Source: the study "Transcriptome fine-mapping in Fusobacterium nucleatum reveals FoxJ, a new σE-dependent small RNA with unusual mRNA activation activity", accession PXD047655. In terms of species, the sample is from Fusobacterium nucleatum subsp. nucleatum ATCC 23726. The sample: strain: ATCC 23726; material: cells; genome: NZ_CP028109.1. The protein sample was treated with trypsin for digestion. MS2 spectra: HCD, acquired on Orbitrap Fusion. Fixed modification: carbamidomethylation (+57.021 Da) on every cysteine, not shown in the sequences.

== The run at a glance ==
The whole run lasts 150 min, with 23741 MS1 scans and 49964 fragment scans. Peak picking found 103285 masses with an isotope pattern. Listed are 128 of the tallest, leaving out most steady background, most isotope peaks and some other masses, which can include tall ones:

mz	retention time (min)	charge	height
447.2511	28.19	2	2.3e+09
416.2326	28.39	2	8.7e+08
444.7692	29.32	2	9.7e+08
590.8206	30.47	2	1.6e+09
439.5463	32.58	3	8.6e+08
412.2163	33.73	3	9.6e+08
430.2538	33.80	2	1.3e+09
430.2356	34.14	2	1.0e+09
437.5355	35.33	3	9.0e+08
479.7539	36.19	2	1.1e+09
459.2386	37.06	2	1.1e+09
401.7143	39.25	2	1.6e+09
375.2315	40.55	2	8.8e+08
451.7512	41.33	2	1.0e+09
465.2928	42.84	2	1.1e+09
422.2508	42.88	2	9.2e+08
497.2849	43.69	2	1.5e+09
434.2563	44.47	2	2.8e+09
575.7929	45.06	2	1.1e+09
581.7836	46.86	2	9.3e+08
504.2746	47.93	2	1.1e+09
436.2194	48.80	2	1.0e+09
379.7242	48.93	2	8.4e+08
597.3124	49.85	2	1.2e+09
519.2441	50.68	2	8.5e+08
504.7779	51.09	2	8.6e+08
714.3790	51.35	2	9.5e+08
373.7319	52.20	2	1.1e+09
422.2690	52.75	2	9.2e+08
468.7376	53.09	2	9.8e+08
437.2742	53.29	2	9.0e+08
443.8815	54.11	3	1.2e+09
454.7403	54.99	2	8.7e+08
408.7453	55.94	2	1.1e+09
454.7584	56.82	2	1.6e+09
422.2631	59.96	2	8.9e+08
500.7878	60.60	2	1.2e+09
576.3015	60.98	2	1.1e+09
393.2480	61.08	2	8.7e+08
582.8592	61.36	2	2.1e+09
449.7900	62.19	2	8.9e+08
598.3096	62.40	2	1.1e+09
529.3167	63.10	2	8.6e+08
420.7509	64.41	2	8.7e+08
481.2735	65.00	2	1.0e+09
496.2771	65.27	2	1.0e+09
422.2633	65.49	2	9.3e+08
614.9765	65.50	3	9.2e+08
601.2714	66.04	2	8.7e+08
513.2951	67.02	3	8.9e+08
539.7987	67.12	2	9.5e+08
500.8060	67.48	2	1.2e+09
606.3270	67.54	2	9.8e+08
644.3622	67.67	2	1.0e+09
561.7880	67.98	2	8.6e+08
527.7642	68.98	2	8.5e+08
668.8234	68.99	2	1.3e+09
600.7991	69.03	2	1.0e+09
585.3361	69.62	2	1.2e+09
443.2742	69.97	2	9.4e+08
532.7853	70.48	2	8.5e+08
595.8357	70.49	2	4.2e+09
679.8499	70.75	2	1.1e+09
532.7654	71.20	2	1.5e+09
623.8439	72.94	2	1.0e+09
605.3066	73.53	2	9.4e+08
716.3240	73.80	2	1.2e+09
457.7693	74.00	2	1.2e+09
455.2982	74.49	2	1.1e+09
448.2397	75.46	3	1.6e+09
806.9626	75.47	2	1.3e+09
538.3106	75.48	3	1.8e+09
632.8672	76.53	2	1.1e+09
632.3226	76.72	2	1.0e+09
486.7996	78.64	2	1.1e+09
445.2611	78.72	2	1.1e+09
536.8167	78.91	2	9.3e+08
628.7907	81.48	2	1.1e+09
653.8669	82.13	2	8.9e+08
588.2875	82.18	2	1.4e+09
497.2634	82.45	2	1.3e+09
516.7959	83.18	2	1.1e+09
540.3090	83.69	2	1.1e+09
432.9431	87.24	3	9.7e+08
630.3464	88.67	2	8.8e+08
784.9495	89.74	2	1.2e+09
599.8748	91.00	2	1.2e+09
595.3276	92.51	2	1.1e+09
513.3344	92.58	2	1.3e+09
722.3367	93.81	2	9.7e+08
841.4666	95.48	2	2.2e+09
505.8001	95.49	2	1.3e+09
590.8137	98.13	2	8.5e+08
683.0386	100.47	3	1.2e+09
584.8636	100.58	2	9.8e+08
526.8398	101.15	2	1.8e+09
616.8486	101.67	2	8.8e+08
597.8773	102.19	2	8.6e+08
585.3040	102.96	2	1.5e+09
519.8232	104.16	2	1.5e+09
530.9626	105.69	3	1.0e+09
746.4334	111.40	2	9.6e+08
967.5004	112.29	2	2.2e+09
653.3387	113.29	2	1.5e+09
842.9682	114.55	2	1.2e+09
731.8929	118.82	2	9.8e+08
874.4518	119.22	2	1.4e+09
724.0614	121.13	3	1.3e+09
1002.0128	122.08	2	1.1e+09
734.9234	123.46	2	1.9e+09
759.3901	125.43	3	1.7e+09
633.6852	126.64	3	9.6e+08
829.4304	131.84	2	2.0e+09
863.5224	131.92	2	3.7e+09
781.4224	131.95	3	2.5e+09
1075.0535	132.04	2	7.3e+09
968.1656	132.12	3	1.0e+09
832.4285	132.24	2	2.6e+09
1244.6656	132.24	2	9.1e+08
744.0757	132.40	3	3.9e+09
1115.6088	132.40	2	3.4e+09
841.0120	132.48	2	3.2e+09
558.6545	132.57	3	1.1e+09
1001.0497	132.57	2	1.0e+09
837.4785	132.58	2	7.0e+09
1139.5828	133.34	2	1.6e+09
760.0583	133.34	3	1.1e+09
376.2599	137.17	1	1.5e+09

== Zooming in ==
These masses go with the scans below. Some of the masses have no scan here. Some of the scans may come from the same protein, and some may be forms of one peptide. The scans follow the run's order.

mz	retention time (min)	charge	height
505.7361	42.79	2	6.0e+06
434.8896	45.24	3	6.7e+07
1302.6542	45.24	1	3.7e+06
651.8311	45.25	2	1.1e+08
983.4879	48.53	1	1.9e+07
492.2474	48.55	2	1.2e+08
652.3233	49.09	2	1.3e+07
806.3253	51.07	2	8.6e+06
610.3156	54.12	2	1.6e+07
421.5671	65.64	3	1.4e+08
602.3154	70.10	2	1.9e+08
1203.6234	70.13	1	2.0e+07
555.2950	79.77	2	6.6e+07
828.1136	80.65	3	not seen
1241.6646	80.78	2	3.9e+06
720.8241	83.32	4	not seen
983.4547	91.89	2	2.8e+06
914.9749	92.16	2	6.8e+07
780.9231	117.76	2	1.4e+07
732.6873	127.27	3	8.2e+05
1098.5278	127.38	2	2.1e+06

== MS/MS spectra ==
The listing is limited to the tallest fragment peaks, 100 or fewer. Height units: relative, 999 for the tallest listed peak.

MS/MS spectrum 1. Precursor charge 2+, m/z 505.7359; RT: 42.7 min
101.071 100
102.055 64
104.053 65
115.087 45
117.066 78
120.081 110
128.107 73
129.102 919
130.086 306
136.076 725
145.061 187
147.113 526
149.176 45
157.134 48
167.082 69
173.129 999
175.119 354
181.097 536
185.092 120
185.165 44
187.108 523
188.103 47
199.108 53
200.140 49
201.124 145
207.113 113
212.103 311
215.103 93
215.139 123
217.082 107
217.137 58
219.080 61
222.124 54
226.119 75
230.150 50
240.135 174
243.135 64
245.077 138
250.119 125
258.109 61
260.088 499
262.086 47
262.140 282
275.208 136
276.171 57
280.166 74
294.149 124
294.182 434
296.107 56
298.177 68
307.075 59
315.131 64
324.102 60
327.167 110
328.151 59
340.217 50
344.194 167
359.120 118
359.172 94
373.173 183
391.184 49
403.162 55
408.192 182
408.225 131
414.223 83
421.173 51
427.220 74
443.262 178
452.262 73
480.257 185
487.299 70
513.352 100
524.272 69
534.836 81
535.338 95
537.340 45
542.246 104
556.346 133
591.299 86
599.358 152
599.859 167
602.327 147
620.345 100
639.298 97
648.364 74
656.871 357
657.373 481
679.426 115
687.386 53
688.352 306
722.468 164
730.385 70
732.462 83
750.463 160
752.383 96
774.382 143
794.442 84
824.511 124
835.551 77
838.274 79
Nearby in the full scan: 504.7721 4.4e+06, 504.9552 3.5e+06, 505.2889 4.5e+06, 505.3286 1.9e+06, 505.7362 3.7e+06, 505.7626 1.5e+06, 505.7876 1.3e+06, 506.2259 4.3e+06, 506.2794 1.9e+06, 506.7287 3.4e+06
Putative peptide: SGDMLVNM[+15.9949]K, probability 90%
Fragment annotation:
104.053 → imm M
117.066 → a2+
129.102 → y1-H2O+
130.086 → y1-NH3+
145.061 → b2+
147.113 → y1+
230.150 → y2-CH4SO+
260.088 → b3+
294.149 → y2+
344.194 → y3-CH4SO+
408.192 → y3+
443.262 → y4-CH4SO+
556.346 → y5-CH4SO+
620.345 → y5+
687.386 → y6-CH4SO+

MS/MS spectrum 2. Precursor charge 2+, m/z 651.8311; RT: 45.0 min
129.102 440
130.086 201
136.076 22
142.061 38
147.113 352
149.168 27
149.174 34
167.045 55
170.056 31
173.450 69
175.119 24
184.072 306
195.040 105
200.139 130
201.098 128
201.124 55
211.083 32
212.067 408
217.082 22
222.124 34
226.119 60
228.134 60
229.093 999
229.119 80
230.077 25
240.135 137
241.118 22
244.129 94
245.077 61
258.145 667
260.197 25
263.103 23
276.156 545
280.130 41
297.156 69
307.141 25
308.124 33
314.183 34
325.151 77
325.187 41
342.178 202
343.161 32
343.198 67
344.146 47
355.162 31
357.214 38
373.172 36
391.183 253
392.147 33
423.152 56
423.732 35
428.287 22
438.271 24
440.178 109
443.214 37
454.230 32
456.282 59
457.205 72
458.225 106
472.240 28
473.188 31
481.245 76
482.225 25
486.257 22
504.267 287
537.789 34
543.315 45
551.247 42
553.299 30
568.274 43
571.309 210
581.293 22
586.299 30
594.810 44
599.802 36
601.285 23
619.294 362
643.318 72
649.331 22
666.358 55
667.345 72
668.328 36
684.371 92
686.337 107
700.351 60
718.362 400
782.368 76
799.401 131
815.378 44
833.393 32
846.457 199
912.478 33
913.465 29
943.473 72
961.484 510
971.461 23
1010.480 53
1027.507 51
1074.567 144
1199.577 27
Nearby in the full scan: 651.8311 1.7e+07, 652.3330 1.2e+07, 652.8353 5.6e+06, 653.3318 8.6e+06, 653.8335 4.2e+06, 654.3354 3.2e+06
Putative peptide: NNIDKVDIDEK, probability 99%
Fragment annotation:
129.102 → y1-H2O+
130.086 → y1-NH3+
147.113 → y1+
200.139 → int NI-CO
201.098 → a2+
201.124 → int ID-CO
211.083 → b2-H2O+
212.067 → b2-NH3+
217.082 → int DE-CO
228.134 → int NI
229.093 → b2+
229.119 → int ID
244.129 → int DK
245.077 → int DE
258.145 → y2-H2O+
276.156 → y2+
314.183 → a3+
325.151 → b3-NH3+
342.178 → b3+
343.161 → int NID
343.198 → int DKV
344.146 → int DID
357.214 → int IDK
373.172 → y3-H2O+
391.183 → y3+
423.732 → y7++
440.178 → b4-NH3+
443.214 → int VDID
456.282 → int IDKV
457.205 → b4+
458.225 → int DKVD
472.240 → y8-H2O++
473.188 → int DIDE
481.245 → y8++
486.257 → y4-H2O+
504.267 → y4+
537.789 → y9++
568.274 → b5-NH3+
586.299 → y10-NH3++
594.810 → y10++
601.285 → y5-H2O+
619.294 → y5+
643.318 → p-NH3++
666.358 → b6-H2O+
667.345 → b6-NH3+
684.371 → b6+
700.351 → y6-H2O+
718.362 → y6+
782.368 → b7-NH3+
799.401 → b7+
846.457 → y7+
912.478 → b8+
943.473 → y8-H2O+
961.484 → y8+
1010.480 → b9-NH3+
1027.507 → b9+
1074.567 → y9+

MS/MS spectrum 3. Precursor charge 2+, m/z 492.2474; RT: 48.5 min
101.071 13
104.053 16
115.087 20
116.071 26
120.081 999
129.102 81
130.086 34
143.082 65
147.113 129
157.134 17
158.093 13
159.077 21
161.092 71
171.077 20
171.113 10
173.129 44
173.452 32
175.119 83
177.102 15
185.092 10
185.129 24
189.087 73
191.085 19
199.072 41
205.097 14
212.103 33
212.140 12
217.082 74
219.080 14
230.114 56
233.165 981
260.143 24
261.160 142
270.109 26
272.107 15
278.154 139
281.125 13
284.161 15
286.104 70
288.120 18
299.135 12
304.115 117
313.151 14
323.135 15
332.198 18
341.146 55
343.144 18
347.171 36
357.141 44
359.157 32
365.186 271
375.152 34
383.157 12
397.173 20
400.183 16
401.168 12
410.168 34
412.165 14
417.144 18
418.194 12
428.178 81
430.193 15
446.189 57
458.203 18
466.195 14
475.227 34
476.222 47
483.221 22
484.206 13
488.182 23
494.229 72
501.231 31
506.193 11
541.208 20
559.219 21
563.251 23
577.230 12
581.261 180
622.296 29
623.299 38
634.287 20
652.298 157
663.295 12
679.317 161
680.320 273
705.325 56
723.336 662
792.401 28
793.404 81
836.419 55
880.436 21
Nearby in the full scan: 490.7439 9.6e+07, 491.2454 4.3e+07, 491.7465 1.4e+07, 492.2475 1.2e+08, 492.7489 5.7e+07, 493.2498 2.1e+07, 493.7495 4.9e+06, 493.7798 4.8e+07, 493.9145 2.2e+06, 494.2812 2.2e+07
Putative peptide: FIAASESMK, probability 99%
Fragment annotation:
104.053 → imm M
115.087 → int AA-CO
120.081 → imm F
129.102 → y1-H2O+
130.086 → y1-NH3+
143.082 → int AA
147.113 → y1+
157.134 → int IA-CO
159.077 → int AS
185.129 → int IA
191.085 → int SM-CO
199.072 → int SE-H2O
212.103 → int AAS-H2O
217.082 → int SE
219.080 → int SM
230.114 → int AAS
233.165 → a2+
260.143 → y2-H2O+
261.160 → b2+
270.109 → int ASE-H2O
278.154 → y2+
286.104 → int SES-H2O
288.120 → int ASE
304.115 → int SES
332.198 → b3+
359.157 → int AASE
365.186 → y3+
375.152 → int ASES
476.222 → y4-H2O+
494.229 → y4+
563.251 → y5-H2O+
581.261 → y5+
634.287 → y6-H2O+
652.298 → y6+
705.325 → y7-H2O+
723.336 → y7+
836.419 → y8+
Apparently also in the isolation window: TSIGFQGDR (2+, m/z 490.74): y1+ 175.119, b2+ 189.087, y3+ 347.171, y4+ 475.227, y5+ 622.296, y6+ 679.317, y7+ 792.401

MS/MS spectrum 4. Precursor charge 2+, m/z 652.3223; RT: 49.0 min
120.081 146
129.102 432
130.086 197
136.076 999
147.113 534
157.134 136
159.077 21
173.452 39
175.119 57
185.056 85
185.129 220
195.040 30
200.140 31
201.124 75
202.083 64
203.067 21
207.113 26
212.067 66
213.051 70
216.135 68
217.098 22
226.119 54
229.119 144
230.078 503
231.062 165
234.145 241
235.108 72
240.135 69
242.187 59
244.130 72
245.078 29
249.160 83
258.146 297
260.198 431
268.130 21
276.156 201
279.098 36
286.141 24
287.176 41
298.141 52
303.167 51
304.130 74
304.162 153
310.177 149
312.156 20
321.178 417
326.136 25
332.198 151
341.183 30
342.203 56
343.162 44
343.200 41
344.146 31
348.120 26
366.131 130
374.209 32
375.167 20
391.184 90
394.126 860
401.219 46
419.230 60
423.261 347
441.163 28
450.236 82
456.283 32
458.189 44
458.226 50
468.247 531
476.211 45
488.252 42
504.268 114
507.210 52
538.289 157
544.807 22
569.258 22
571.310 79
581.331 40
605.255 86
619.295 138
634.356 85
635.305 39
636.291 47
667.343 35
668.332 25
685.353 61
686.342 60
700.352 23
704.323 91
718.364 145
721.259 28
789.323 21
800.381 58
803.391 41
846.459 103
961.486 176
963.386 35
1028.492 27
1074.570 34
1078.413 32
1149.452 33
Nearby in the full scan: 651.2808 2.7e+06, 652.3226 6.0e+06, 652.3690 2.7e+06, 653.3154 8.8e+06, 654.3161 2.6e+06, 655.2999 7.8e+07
Against scan 2, this peptide measures about 0.98 Da heavier. The peaks in common include that scan's y2+, y3+, y4+, y5+, y6+, y7+, y8+ and y9+. Shifted by that mass: that scan's b2+ to 230.078, b3+ to 343.162, b4+ to 458.189, b6+ to 685.353, b7+ to 800.381.
Putative peptide: NN[+0.9840]IDKVDIDEK, probability 85%; N[+0.9840]NIDKVDIDEK, probability 15%
The peaks do not settle the modification site.
Fragment annotation (top candidate):
129.102 → y1-H2O+
130.086 → y1-NH3+
147.113 → y1+
202.083 → a2+
212.067 → b2-H2O+
213.051 → b2-NH3+
230.078 → b2+
258.146 → y2-H2O+
276.156 → y2+
326.136 → b3-NH3+
343.162 → b3+
343.200 → int DKV
344.146 → int N[+0.9840]ID
391.184 → y3+
441.163 → b4-NH3+
456.283 → int IDKV
458.189 → b4+
458.226 → int DKVD
504.268 → y4+
569.258 → b5-NH3+
619.295 → y5+
667.343 → b6-H2O+
668.332 → b6-NH3+
685.353 → b6+
700.352 → y6-H2O+
718.364 → y6+
800.381 → b7+
846.459 → y7+
961.486 → y8+
1028.492 → b9+
1074.570 → y9+

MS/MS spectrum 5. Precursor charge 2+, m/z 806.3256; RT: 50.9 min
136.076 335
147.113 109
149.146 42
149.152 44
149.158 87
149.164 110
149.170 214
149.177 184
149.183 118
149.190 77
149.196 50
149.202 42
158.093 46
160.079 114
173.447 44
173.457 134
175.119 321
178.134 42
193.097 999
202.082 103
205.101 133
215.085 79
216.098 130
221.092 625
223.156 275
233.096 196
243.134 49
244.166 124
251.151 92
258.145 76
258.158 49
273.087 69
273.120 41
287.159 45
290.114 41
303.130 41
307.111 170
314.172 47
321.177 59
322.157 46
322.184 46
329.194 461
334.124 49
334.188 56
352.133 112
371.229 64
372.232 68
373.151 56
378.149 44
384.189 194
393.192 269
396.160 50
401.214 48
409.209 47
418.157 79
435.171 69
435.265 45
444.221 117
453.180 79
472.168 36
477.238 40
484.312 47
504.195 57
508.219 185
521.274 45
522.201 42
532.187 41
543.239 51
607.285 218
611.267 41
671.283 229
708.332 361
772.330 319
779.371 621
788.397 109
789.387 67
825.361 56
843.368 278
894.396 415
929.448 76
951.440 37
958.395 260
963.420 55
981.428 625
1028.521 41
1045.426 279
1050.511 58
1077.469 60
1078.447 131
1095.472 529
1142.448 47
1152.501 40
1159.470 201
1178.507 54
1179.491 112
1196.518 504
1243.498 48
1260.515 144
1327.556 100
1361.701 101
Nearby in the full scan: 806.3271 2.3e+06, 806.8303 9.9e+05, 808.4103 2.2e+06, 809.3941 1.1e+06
Putative peptide: GYMTNSDATYDAM[+15.9949]R, probability 99%
Fragment annotation:
136.076 → imm Y
158.093 → y1-NH3+
175.119 → y1+
193.097 → a2+
221.092 → b2+
258.158 → y2-CH4SO+
303.130 → int TNS
322.157 → y2+
329.194 → y3-CH4SO+
334.124 → b3-H2O+
352.133 → b3+
378.149 → int YMT-H2O
393.192 → y3+
396.160 → int YMT
418.157 → int TNSD
435.171 → b4-H2O+
444.221 → y4-CH4SO+
453.180 → b4+
508.219 → y4+
607.285 → y5-CH4SO+
671.283 → y5+
708.332 → y6-CH4SO+
772.330 → y6+
779.371 → y7-CH4SO+
825.361 → y7-H2O+
843.368 → y7+
894.396 → y8-CH4SO+
958.395 → y8+
981.428 → y9-CH4SO+
1045.426 → y9+
1095.472 → y10-CH4SO+
1142.448 → y10-NH3+
1159.470 → y10+
1196.518 → y11-CH4SO+
1243.498 → y11-NH3+
1260.515 → y11+
1327.556 → y12-CH4SO+

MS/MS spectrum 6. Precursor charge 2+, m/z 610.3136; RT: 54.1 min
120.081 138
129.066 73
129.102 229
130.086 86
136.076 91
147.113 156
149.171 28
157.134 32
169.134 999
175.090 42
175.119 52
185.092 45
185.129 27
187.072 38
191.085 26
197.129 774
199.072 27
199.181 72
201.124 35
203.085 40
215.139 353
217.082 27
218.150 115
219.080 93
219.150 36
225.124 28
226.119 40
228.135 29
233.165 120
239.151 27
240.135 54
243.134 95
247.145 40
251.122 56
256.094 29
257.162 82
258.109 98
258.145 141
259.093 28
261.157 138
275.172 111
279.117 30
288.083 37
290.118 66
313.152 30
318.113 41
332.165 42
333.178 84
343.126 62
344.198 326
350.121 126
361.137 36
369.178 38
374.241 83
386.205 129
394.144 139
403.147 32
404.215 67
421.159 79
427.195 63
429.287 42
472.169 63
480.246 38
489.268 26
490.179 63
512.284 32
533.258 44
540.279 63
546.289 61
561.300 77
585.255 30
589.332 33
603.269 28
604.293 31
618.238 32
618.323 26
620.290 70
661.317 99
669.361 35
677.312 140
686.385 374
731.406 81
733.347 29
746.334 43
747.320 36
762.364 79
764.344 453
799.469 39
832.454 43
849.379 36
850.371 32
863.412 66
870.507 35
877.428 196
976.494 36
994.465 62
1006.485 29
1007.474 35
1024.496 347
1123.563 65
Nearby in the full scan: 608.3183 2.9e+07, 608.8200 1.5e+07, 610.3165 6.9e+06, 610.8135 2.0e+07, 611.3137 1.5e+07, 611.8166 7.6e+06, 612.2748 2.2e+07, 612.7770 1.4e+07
Putative peptide: M[+15.9949]AMAIPSQNLK, probability 50%; MAM[+15.9949]AIPSQNLK, probability 40%
The peaks do not settle the modification site.
Fragment annotation (top candidate):
129.102 → y1-H2O+
130.086 → y1-NH3+
147.113 → y1+
191.085 → a2+
219.080 → b2+
350.121 → b3+
374.241 → y3+
403.147 → b4-H2O+
421.159 → b4+
589.332 → y5+
669.361 → y6-NH3+
686.385 → y6+
799.469 → y7+
870.507 → y8+

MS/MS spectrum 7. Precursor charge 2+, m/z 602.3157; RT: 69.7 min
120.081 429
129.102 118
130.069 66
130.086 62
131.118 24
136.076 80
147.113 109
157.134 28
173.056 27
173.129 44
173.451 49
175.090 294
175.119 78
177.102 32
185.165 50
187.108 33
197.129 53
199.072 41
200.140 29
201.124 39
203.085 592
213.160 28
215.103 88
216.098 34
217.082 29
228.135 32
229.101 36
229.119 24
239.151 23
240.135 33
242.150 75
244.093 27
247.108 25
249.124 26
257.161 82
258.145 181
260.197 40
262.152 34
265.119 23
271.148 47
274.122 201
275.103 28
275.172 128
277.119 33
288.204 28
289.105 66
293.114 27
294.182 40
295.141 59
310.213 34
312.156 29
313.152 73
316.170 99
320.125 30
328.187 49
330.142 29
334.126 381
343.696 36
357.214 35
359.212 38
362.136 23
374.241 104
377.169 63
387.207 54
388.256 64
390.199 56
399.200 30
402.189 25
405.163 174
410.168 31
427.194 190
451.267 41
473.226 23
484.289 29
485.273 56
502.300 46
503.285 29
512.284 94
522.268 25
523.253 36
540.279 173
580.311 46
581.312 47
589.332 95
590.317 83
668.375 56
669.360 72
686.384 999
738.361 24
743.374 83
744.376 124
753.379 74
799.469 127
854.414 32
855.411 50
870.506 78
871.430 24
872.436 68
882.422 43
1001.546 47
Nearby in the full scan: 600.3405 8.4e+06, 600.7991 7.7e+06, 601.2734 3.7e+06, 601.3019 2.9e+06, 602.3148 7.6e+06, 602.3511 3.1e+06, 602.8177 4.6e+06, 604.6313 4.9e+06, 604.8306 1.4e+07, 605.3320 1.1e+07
Putative peptide: MAMAIPSQNLK, probability 99%
Fragment annotation:
129.102 → y1-H2O+
130.086 → y1-NH3+
147.113 → y1+
175.090 → a2+
200.140 → int NL-CO
203.085 → b2+
216.098 → int SQ
228.135 → int NL
260.197 → y2+
274.122 → int AMA
295.141 → int PSQ-H2O
313.152 → int PSQ
316.170 → int MAI
330.142 → int SQN
334.126 → b3+
343.696 → y6++
357.214 → y3-NH3+
374.241 → y3+
377.169 → a4+
387.207 → int AMAI
405.163 → b4+
427.194 → int PSQN
484.289 → y4-H2O+
485.273 → y4-NH3+
502.300 → y4+
540.279 → int PSQNL
589.332 → y5+
668.375 → y6-H2O+
669.360 → y6-NH3+
686.384 → y6+
799.469 → y7+
870.506 → y8+
1001.546 → y9+

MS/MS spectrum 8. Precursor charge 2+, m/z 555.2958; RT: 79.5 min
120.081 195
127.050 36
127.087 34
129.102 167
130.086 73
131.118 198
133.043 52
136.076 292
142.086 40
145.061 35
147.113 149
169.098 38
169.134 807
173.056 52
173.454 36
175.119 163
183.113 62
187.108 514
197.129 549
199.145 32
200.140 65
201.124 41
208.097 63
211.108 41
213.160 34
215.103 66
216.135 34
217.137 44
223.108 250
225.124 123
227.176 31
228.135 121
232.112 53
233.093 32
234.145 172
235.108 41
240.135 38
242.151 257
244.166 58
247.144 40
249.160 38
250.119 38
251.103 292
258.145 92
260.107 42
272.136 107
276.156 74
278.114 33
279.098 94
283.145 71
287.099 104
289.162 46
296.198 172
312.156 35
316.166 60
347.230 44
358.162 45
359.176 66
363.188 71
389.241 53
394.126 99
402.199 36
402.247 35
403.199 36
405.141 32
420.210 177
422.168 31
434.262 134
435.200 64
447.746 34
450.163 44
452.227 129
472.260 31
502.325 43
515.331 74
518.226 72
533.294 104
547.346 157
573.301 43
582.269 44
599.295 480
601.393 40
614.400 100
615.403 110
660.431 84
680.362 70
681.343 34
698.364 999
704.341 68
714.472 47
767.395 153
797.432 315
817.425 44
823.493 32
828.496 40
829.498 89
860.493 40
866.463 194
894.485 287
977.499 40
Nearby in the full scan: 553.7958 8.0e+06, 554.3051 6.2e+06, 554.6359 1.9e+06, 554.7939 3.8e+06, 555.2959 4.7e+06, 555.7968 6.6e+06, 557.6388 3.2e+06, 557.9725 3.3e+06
Putative peptide: DGNYIISISK, probability 90%
Fragment annotation:
129.102 → y1-H2O+
130.086 → y1-NH3+
136.076 → imm Y
145.061 → a2+
147.113 → y1+
173.056 → b2+
216.135 → y2-H2O+
234.145 → y2+
287.099 → b3+
347.230 → y3+
422.168 → a4+
434.262 → y4+
450.163 → b4+
547.346 → y5+
660.431 → y6+
823.493 → y7+
Apparently also in the isolation window: DVPVVFYNR (2+, m/z 554.79): y1+ 175.119, b2+ 215.103, y2+ 289.162, b3+ 312.156, y3+ 452.227, y4+ 599.295, y5+ 698.364, y6+ 797.432, y7+ 894.485

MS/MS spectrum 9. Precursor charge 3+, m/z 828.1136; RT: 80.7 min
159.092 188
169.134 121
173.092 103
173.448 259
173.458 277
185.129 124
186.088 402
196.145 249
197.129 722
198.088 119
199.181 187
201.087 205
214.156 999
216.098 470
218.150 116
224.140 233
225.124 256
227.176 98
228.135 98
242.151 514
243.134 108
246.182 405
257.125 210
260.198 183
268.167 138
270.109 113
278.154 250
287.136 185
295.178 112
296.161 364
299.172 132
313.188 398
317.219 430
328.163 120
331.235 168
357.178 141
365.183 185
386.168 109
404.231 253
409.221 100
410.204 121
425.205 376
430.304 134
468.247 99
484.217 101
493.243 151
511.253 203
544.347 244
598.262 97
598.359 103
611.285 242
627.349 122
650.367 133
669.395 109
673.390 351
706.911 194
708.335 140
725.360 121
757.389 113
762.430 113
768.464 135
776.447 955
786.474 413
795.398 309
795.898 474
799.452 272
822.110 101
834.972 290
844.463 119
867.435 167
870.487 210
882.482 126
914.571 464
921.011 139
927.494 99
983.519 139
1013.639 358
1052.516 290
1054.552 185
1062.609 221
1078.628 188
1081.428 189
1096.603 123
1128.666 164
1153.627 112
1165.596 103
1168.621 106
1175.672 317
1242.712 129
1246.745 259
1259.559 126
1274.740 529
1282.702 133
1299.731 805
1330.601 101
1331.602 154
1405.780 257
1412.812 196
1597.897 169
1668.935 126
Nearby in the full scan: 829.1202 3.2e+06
Putative peptide: QLANTNTAAGQIGNDVKIENIAVK, probability 99%
Fragment annotation:
173.092 → int TA
185.129 → int LA
186.088 → int AN
198.088 → int NT-H2O
214.156 → a2+
216.098 → int NT
224.140 → b2-H2O+
225.124 → b2-NH3+
228.135 → int NI
242.151 → b2+
243.134 → int IE
246.182 → y2+
257.125 → int AGQ
287.136 → int ANT
295.178 → b3-H2O+
296.161 → b3-NH3+
299.172 → int LAN
313.188 → b3+
317.219 → y3+
328.163 → int AAGQ
357.178 → int IEN
386.168 → int GNDV
409.221 → b4-H2O+
410.204 → b4-NH3+
430.304 → y4+
511.253 → b5-NH3+
544.347 → y5+
650.367 → y12++
673.390 → y6+
706.911 → y13++
725.360 → b7-H2O+
762.430 → y14-NH3++
768.464 → y7-H2O+
786.474 → y7+
799.452 → y15++
822.110 → p-H2O+++
834.972 → y16++
867.435 → b9-H2O+
870.487 → y17++
914.571 → y8+
921.011 → y18++
1013.639 → y9+
1052.516 → b11-H2O+
1128.666 → y10+
1165.596 → b12-H2O+
1168.621 → b23++
1242.712 → y11+
1282.702 → y12-NH3+
1299.731 → y12+
1412.812 → y13+
1597.897 → y15+
1668.935 → y16+

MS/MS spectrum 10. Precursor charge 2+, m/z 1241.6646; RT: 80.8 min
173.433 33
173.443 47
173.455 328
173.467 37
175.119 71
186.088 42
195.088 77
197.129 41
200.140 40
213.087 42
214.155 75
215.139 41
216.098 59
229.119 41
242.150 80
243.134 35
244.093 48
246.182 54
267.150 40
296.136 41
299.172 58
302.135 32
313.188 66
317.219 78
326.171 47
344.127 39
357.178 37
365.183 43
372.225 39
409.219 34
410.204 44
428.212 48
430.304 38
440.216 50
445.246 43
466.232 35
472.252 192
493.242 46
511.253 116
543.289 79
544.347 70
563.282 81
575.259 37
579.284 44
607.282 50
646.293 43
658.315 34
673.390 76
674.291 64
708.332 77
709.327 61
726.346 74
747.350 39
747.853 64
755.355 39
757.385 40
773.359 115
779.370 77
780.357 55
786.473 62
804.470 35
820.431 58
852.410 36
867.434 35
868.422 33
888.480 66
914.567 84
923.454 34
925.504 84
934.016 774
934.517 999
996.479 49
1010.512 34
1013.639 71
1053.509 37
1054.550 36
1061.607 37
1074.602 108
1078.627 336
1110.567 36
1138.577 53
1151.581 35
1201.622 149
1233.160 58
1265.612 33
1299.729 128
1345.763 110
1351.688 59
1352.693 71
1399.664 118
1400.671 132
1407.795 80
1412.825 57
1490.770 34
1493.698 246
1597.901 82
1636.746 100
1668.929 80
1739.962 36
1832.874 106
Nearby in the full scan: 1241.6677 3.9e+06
The same neutral mass as scan 9, in a different charge state and at about the same time. Shared peaks include that scan's y6+, y7+, y8+, y9+, y12+, y13+, y15+ and y16+.
Putative peptide: QLANTNTAAGQIGNDVKIENIAVK, probability 99%
Fragment annotation:
214.155 → a2+
242.150 → b2+
246.182 → y2+
313.188 → b3+
317.219 → y3+
409.219 → b4-H2O+
410.204 → b4-NH3+
430.304 → y4+
511.253 → b5-NH3+
544.347 → y5+
673.390 → y6+
726.346 → b7-NH3+
786.473 → y7+
867.434 → b9-H2O+
868.422 → b9-NH3+
914.567 → y8+
1013.639 → y9+
1053.509 → b11-NH3+
1110.567 → b22-NH3++
1233.160 → p-NH3++
1299.729 → y12+
1412.825 → y13+
1597.901 → y15+
1668.929 → y16+
1739.962 → y17+

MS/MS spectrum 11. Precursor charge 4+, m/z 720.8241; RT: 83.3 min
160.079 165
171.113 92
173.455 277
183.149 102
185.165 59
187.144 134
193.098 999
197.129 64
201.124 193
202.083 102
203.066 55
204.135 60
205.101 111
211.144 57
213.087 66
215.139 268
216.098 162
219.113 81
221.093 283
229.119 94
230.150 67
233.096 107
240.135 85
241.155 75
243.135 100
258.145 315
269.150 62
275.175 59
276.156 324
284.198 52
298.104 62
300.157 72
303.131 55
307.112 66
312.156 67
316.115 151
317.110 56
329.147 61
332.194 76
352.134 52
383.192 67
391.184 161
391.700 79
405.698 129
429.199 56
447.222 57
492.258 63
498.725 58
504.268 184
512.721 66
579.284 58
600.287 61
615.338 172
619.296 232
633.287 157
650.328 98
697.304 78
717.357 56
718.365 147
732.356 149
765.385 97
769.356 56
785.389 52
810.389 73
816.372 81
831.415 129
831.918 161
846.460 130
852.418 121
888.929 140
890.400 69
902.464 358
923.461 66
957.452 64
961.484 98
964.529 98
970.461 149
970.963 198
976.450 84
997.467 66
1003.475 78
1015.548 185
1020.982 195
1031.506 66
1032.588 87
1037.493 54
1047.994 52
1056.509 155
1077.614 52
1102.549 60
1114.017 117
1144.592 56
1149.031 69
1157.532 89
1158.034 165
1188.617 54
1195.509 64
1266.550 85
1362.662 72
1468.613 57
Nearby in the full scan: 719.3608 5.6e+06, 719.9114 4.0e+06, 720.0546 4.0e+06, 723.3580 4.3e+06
Against scan 4, the neutral mass is about 1576.64 Da heavier. The peaks in common include scan 4's y2+, y3+, y4+, y5+, y6+, y7+ and y8+.
Putative peptide: GYMTNSDATYDAMRN[+0.9840]NIDKVDIDEK, probability 70%; GYMTNSDATYDAMRNN[+0.9840]IDKVDIDEK, probability 20%
The peaks do not settle the modification site.
Fragment annotation (top candidate):
193.098 → a2+
221.093 → b2+
258.145 → y2-H2O+
276.156 → y2+
303.131 → int TNS
317.110 → int NSD
352.134 → b3+
391.184 → y3+
504.268 → y4+
619.296 → y5+
718.365 → y6+
831.415 → y14++
831.918 → y14++ isotope
846.460 → y7+
888.929 → y15++
961.484 → y8+
970.461 → y16++
970.963 → y16++ isotope
1020.982 → y17++
1047.994 → y18-NH3++
1056.509 → y18++
1114.017 → y19++
1157.532 → y20++
1158.034 → y20++ isotope
1188.617 → y10+

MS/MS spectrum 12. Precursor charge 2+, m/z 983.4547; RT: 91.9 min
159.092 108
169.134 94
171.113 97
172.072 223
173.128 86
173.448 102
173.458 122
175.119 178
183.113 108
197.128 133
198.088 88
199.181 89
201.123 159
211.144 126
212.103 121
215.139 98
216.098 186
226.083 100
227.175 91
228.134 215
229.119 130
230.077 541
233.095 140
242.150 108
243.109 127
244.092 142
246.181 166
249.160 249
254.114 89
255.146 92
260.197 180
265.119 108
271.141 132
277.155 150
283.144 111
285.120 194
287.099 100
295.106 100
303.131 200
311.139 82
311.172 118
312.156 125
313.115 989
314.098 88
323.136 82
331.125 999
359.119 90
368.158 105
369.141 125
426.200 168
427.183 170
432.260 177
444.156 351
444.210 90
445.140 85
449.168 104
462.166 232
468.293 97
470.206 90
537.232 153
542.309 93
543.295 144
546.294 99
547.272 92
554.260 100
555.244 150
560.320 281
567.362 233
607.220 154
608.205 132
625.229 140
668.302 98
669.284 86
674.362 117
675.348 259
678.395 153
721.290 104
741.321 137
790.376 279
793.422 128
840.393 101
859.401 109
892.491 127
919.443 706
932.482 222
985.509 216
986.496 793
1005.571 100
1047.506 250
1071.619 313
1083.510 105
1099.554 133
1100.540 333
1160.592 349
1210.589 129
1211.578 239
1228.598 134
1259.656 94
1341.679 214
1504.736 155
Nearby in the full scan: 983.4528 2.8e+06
Putative peptide: DNTMYIQNPVDN[+0.9840]QWVK, probability 98%
Fragment annotation:
159.092 → imm W
169.134 → int PV-CO
197.128 → int PV
198.088 → int NT-H2O
212.103 → int NP
216.098 → int NT
230.077 → b2+
233.095 → int TM
242.150 → int IQ
243.109 → int QN
244.092 → int N[+0.9840]Q
246.181 → y2+
249.160 → int YI-CO
277.155 → int YI
303.131 → a3+
311.172 → int NPV
312.156 → int PVD
313.115 → b3-H2O+
314.098 → b3-NH3+
331.125 → b3+
359.119 → int DN[+0.9840]Q
426.200 → int NPVD
427.183 → int PVDN[+0.9840]
432.260 → y3+
444.156 → b4-H2O+
445.140 → b4-NH3+
462.166 → b4+
542.309 → y4-H2O+
543.295 → y4-NH3+
555.244 → int PVDN[+0.9840]Q
560.320 → y4+
607.220 → b5-H2O+
608.205 → b5-NH3+
625.229 → b5+
675.348 → y5+
721.290 → b6-NH3+
741.321 → int PVDN[+0.9840]QW
790.376 → y6+
986.496 → y8+
1083.510 → y9-NH3+
1100.540 → y9+
1210.589 → y10-H2O+
1211.578 → y10-NH3+
1228.598 → y10+
1341.679 → y11+
1504.736 → y12+

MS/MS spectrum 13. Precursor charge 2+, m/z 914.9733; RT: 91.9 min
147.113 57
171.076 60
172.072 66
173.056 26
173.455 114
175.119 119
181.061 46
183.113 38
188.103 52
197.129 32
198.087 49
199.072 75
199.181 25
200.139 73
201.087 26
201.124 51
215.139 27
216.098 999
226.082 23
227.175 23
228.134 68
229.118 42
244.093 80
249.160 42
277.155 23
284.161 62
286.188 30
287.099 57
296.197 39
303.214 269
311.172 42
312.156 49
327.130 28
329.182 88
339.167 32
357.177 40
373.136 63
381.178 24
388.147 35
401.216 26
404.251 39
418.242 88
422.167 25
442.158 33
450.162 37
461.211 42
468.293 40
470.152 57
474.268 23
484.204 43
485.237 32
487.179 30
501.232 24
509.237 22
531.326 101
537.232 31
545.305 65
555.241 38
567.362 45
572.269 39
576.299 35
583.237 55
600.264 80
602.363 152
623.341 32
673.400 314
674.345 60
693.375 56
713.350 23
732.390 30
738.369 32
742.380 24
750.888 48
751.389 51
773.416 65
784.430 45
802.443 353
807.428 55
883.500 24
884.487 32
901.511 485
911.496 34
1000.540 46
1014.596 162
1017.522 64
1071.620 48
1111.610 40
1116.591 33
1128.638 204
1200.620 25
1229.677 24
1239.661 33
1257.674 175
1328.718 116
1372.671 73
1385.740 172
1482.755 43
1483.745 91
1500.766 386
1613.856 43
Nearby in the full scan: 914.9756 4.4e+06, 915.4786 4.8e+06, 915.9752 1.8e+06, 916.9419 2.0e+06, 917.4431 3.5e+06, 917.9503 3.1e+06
Compared with scan 8, the neutral mass is about 719.36 Da heavier. Shared peaks include scan 8's b2+, b3+, b4+ and y1+.
Putative peptide: DGNYIISISKDSEFLK, probability 90%
Fragment annotation:
147.113 → y1+
173.056 → b2+
287.099 → b3+
422.167 → a4+
450.162 → b4+
623.341 → y5+
738.369 → y6+

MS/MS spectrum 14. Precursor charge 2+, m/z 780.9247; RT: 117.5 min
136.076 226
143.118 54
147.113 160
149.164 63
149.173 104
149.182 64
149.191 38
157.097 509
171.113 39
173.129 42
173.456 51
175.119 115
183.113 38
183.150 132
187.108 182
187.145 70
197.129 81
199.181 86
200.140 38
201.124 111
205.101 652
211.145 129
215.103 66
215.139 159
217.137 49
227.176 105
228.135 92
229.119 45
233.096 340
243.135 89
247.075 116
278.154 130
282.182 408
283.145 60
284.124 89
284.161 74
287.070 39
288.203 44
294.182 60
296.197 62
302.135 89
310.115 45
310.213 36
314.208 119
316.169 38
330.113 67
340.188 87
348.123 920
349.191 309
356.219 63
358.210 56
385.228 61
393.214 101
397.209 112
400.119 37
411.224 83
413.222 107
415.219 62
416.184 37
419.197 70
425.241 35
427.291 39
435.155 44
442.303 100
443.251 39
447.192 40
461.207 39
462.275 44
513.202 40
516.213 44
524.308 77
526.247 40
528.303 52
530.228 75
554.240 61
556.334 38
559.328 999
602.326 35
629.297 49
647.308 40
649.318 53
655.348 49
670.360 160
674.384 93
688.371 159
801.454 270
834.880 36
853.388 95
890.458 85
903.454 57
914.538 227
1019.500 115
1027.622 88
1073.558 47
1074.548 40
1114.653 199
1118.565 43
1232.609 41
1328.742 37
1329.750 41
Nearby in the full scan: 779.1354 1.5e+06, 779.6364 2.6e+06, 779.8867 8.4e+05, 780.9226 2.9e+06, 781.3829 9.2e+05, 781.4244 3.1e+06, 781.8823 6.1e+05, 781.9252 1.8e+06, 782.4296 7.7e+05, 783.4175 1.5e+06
Putative peptide: TMDVSLILEPIAMK, probability 99%
Fragment annotation:
147.113 → y1+
173.129 → int SL-CO
183.113 → int SL-H2O
183.150 → int PI-CO
187.108 → int VS
199.181 → int LI-CO
201.124 → int SL
205.101 → a2+
211.145 → int PI
215.103 → int DV
215.139 → int LE-CO
227.176 → int LI
233.096 → b2+
243.135 → int LE
247.075 → int MD
278.154 → y2+
282.182 → int PIA
284.124 → int DVS-H2O
296.197 → int SLI-H2O
302.135 → int DVS
314.208 → int SLI
316.169 → int IAM
330.113 → b3-H2O+
340.188 → int LEP
348.123 → b3+
349.191 → y3+
356.219 → int ILE
411.224 → int EPIA
413.222 → int PIAM
415.219 → int DVSL
419.197 → a4+
427.291 → int SLIL
447.192 → b4+
462.275 → y4+
516.213 → b5-H2O+
559.328 → y5+
629.297 → b6-H2O+
647.308 → b6+
670.360 → y6-H2O+
688.371 → y6+
801.454 → y7+
914.538 → y8+
1027.622 → y9+
1114.653 → y10+
1328.742 → y12+
1329.750 → y12+ isotope

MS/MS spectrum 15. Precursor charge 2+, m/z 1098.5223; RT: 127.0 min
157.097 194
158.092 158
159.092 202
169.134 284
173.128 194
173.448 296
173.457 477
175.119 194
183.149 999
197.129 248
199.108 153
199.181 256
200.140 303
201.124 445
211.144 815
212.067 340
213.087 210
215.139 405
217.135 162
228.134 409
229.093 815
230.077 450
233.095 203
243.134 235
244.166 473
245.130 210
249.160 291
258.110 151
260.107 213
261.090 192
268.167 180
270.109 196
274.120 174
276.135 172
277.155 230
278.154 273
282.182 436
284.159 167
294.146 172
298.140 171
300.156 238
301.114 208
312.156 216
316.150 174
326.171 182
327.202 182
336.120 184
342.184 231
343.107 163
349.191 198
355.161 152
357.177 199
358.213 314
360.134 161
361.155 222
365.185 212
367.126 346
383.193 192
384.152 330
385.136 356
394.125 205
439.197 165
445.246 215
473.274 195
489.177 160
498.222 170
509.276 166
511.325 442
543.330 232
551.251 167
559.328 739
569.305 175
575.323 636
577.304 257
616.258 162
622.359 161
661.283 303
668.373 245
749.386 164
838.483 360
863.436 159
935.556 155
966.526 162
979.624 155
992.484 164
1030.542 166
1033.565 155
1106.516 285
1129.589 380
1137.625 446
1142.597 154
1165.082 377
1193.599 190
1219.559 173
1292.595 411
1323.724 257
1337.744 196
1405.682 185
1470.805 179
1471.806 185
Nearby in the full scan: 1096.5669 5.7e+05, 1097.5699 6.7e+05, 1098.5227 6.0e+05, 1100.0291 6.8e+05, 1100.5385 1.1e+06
Against scan 14, the neutral mass is about 635.20 Da heavier. Shared peaks include that scan's y2+, y3+ and y5+.
Putative peptide: NNMEMTM[+15.9949]DVSLILEPIAMK, probability 70%; NNMEM[+15.9949]TMDVSLILEPIAMK, probability 10%; NNMEMTMDVSLILEPIAM[+15.9949]K, probability 10%
The peaks do not settle the modification site.
Fragment annotation (top candidate):
212.067 → b2-NH3+
229.093 → b2+
278.154 → y2+
343.107 → b3-NH3+
349.191 → y3+
360.134 → b3+
445.246 → y4-NH3+
489.177 → b4+
559.328 → y5+

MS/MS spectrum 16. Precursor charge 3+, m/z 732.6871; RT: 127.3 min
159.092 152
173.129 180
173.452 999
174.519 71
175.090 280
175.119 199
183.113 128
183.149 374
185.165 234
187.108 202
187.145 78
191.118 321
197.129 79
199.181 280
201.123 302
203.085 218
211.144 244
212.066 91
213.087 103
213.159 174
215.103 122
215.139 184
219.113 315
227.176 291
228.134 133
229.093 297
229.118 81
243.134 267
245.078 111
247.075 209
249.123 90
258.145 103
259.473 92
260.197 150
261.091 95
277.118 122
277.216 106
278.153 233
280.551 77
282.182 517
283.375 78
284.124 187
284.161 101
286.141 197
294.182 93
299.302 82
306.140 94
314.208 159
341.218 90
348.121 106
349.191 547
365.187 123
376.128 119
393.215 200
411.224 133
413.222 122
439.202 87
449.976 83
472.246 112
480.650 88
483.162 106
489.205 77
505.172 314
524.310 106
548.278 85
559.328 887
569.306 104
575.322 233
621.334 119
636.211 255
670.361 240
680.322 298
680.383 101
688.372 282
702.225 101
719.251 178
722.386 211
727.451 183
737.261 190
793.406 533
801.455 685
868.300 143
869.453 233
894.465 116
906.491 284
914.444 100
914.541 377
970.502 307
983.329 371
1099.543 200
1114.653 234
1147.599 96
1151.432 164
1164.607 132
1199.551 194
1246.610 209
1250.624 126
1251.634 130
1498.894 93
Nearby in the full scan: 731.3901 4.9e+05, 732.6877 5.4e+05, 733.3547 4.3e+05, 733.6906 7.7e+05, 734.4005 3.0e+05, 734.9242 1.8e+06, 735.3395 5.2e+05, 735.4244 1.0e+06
Against scan 14, the neutral mass is about 635.20 Da heavier. The peaks in common include that scan's y2+, y3+, y5+, y6+, y7+, y8+ and y10+. Moved by the same mass: that scan's b2+ to 868.300 (b7+ here), b3+ to 983.329 (b8+ here).
Putative peptide: NNM[+15.9949]EMTMDVSLILEPIAMK, probability 98%
Fragment annotation:
212.066 → b2-NH3+
229.093 → b2+
278.153 → y2+
282.182 → int PIA
314.208 → int SLI
348.121 → int TMD
349.191 → y3+
376.128 → b3+
411.224 → int EPIA
413.222 → int PIAM
505.172 → b4+
559.328 → y5+
636.211 → b5+
670.361 → y6-H2O+
688.372 → y6+
719.251 → b6-H2O+
737.261 → b6+
801.455 → y7+
868.300 → b7+
914.541 → y8+
983.329 → b8+
1114.653 → y10+

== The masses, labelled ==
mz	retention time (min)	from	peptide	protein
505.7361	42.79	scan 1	SGDMLVNM[+15.9949]K	Lipoprotein (D5RCF3)
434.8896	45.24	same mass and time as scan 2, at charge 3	NNIDKVDIDEK	Lipoprotein (D5RCF3)
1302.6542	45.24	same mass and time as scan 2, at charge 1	NNIDKVDIDEK	Lipoprotein (D5RCF3)
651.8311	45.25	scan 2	NNIDKVDIDEK	Lipoprotein (D5RCF3)
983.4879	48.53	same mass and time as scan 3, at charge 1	FIAASESMK	Lipoprotein (D5RCF3)
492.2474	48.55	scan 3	FIAASESMK	Lipoprotein (D5RCF3)
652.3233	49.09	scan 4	NN[+0.9840]IDKVDIDEK (site uncertain)	Lipoprotein (D5RCF3)
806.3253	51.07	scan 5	GYMTNSDATYDAM[+15.9949]R	Lipoprotein (D5RCF3)
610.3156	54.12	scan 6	M[+15.9949]AMAIPSQNLK (site uncertain)	Lipoprotein (D5RCF3)
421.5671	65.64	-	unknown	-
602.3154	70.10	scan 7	MAMAIPSQNLK	Lipoprotein (D5RCF3)
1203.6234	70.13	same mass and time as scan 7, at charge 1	MAMAIPSQNLK	Lipoprotein (D5RCF3)
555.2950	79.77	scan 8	DGNYIISISK	Lipoprotein (D5RCF3)
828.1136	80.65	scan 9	QLANTNTAAGQIGNDVKIENIAVK	Lipoprotein (D5RCF3)
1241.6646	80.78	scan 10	QLANTNTAAGQIGNDVKIENIAVK	Lipoprotein (D5RCF3)
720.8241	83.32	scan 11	GYMTNSDATYDAMRN[+0.9840]NIDKVDIDEK (site uncertain)	Lipoprotein (D5RCF3)
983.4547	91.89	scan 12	DNTMYIQNPVDN[+0.9840]QWVK	Lipoprotein (D5RCF3)
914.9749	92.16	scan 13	DGNYIISISKDSEFLK	Lipoprotein (D5RCF3)
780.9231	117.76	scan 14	TMDVSLILEPIAMK	Lipoprotein (D5RCF3)
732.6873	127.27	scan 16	NNM[+15.9949]EMTMDVSLILEPIAMK	Lipoprotein (D5RCF3)
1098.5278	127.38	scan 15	NNMEMTM[+15.9949]DVSLILEPIAMK (site uncertain)	Lipoprotein (D5RCF3)

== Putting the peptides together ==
- Scans 1, 2, 3, 4, 5, 6, 7, 8, 9, 10, 11, 12, 13, 14, 15 and 16: 12 peptides of Lipoprotein (HMPREF0397_0888, D5RCF3). These scans cover residues 38-55, 65-94, 101-116, 129-169 and 175-198 of its 256 residues.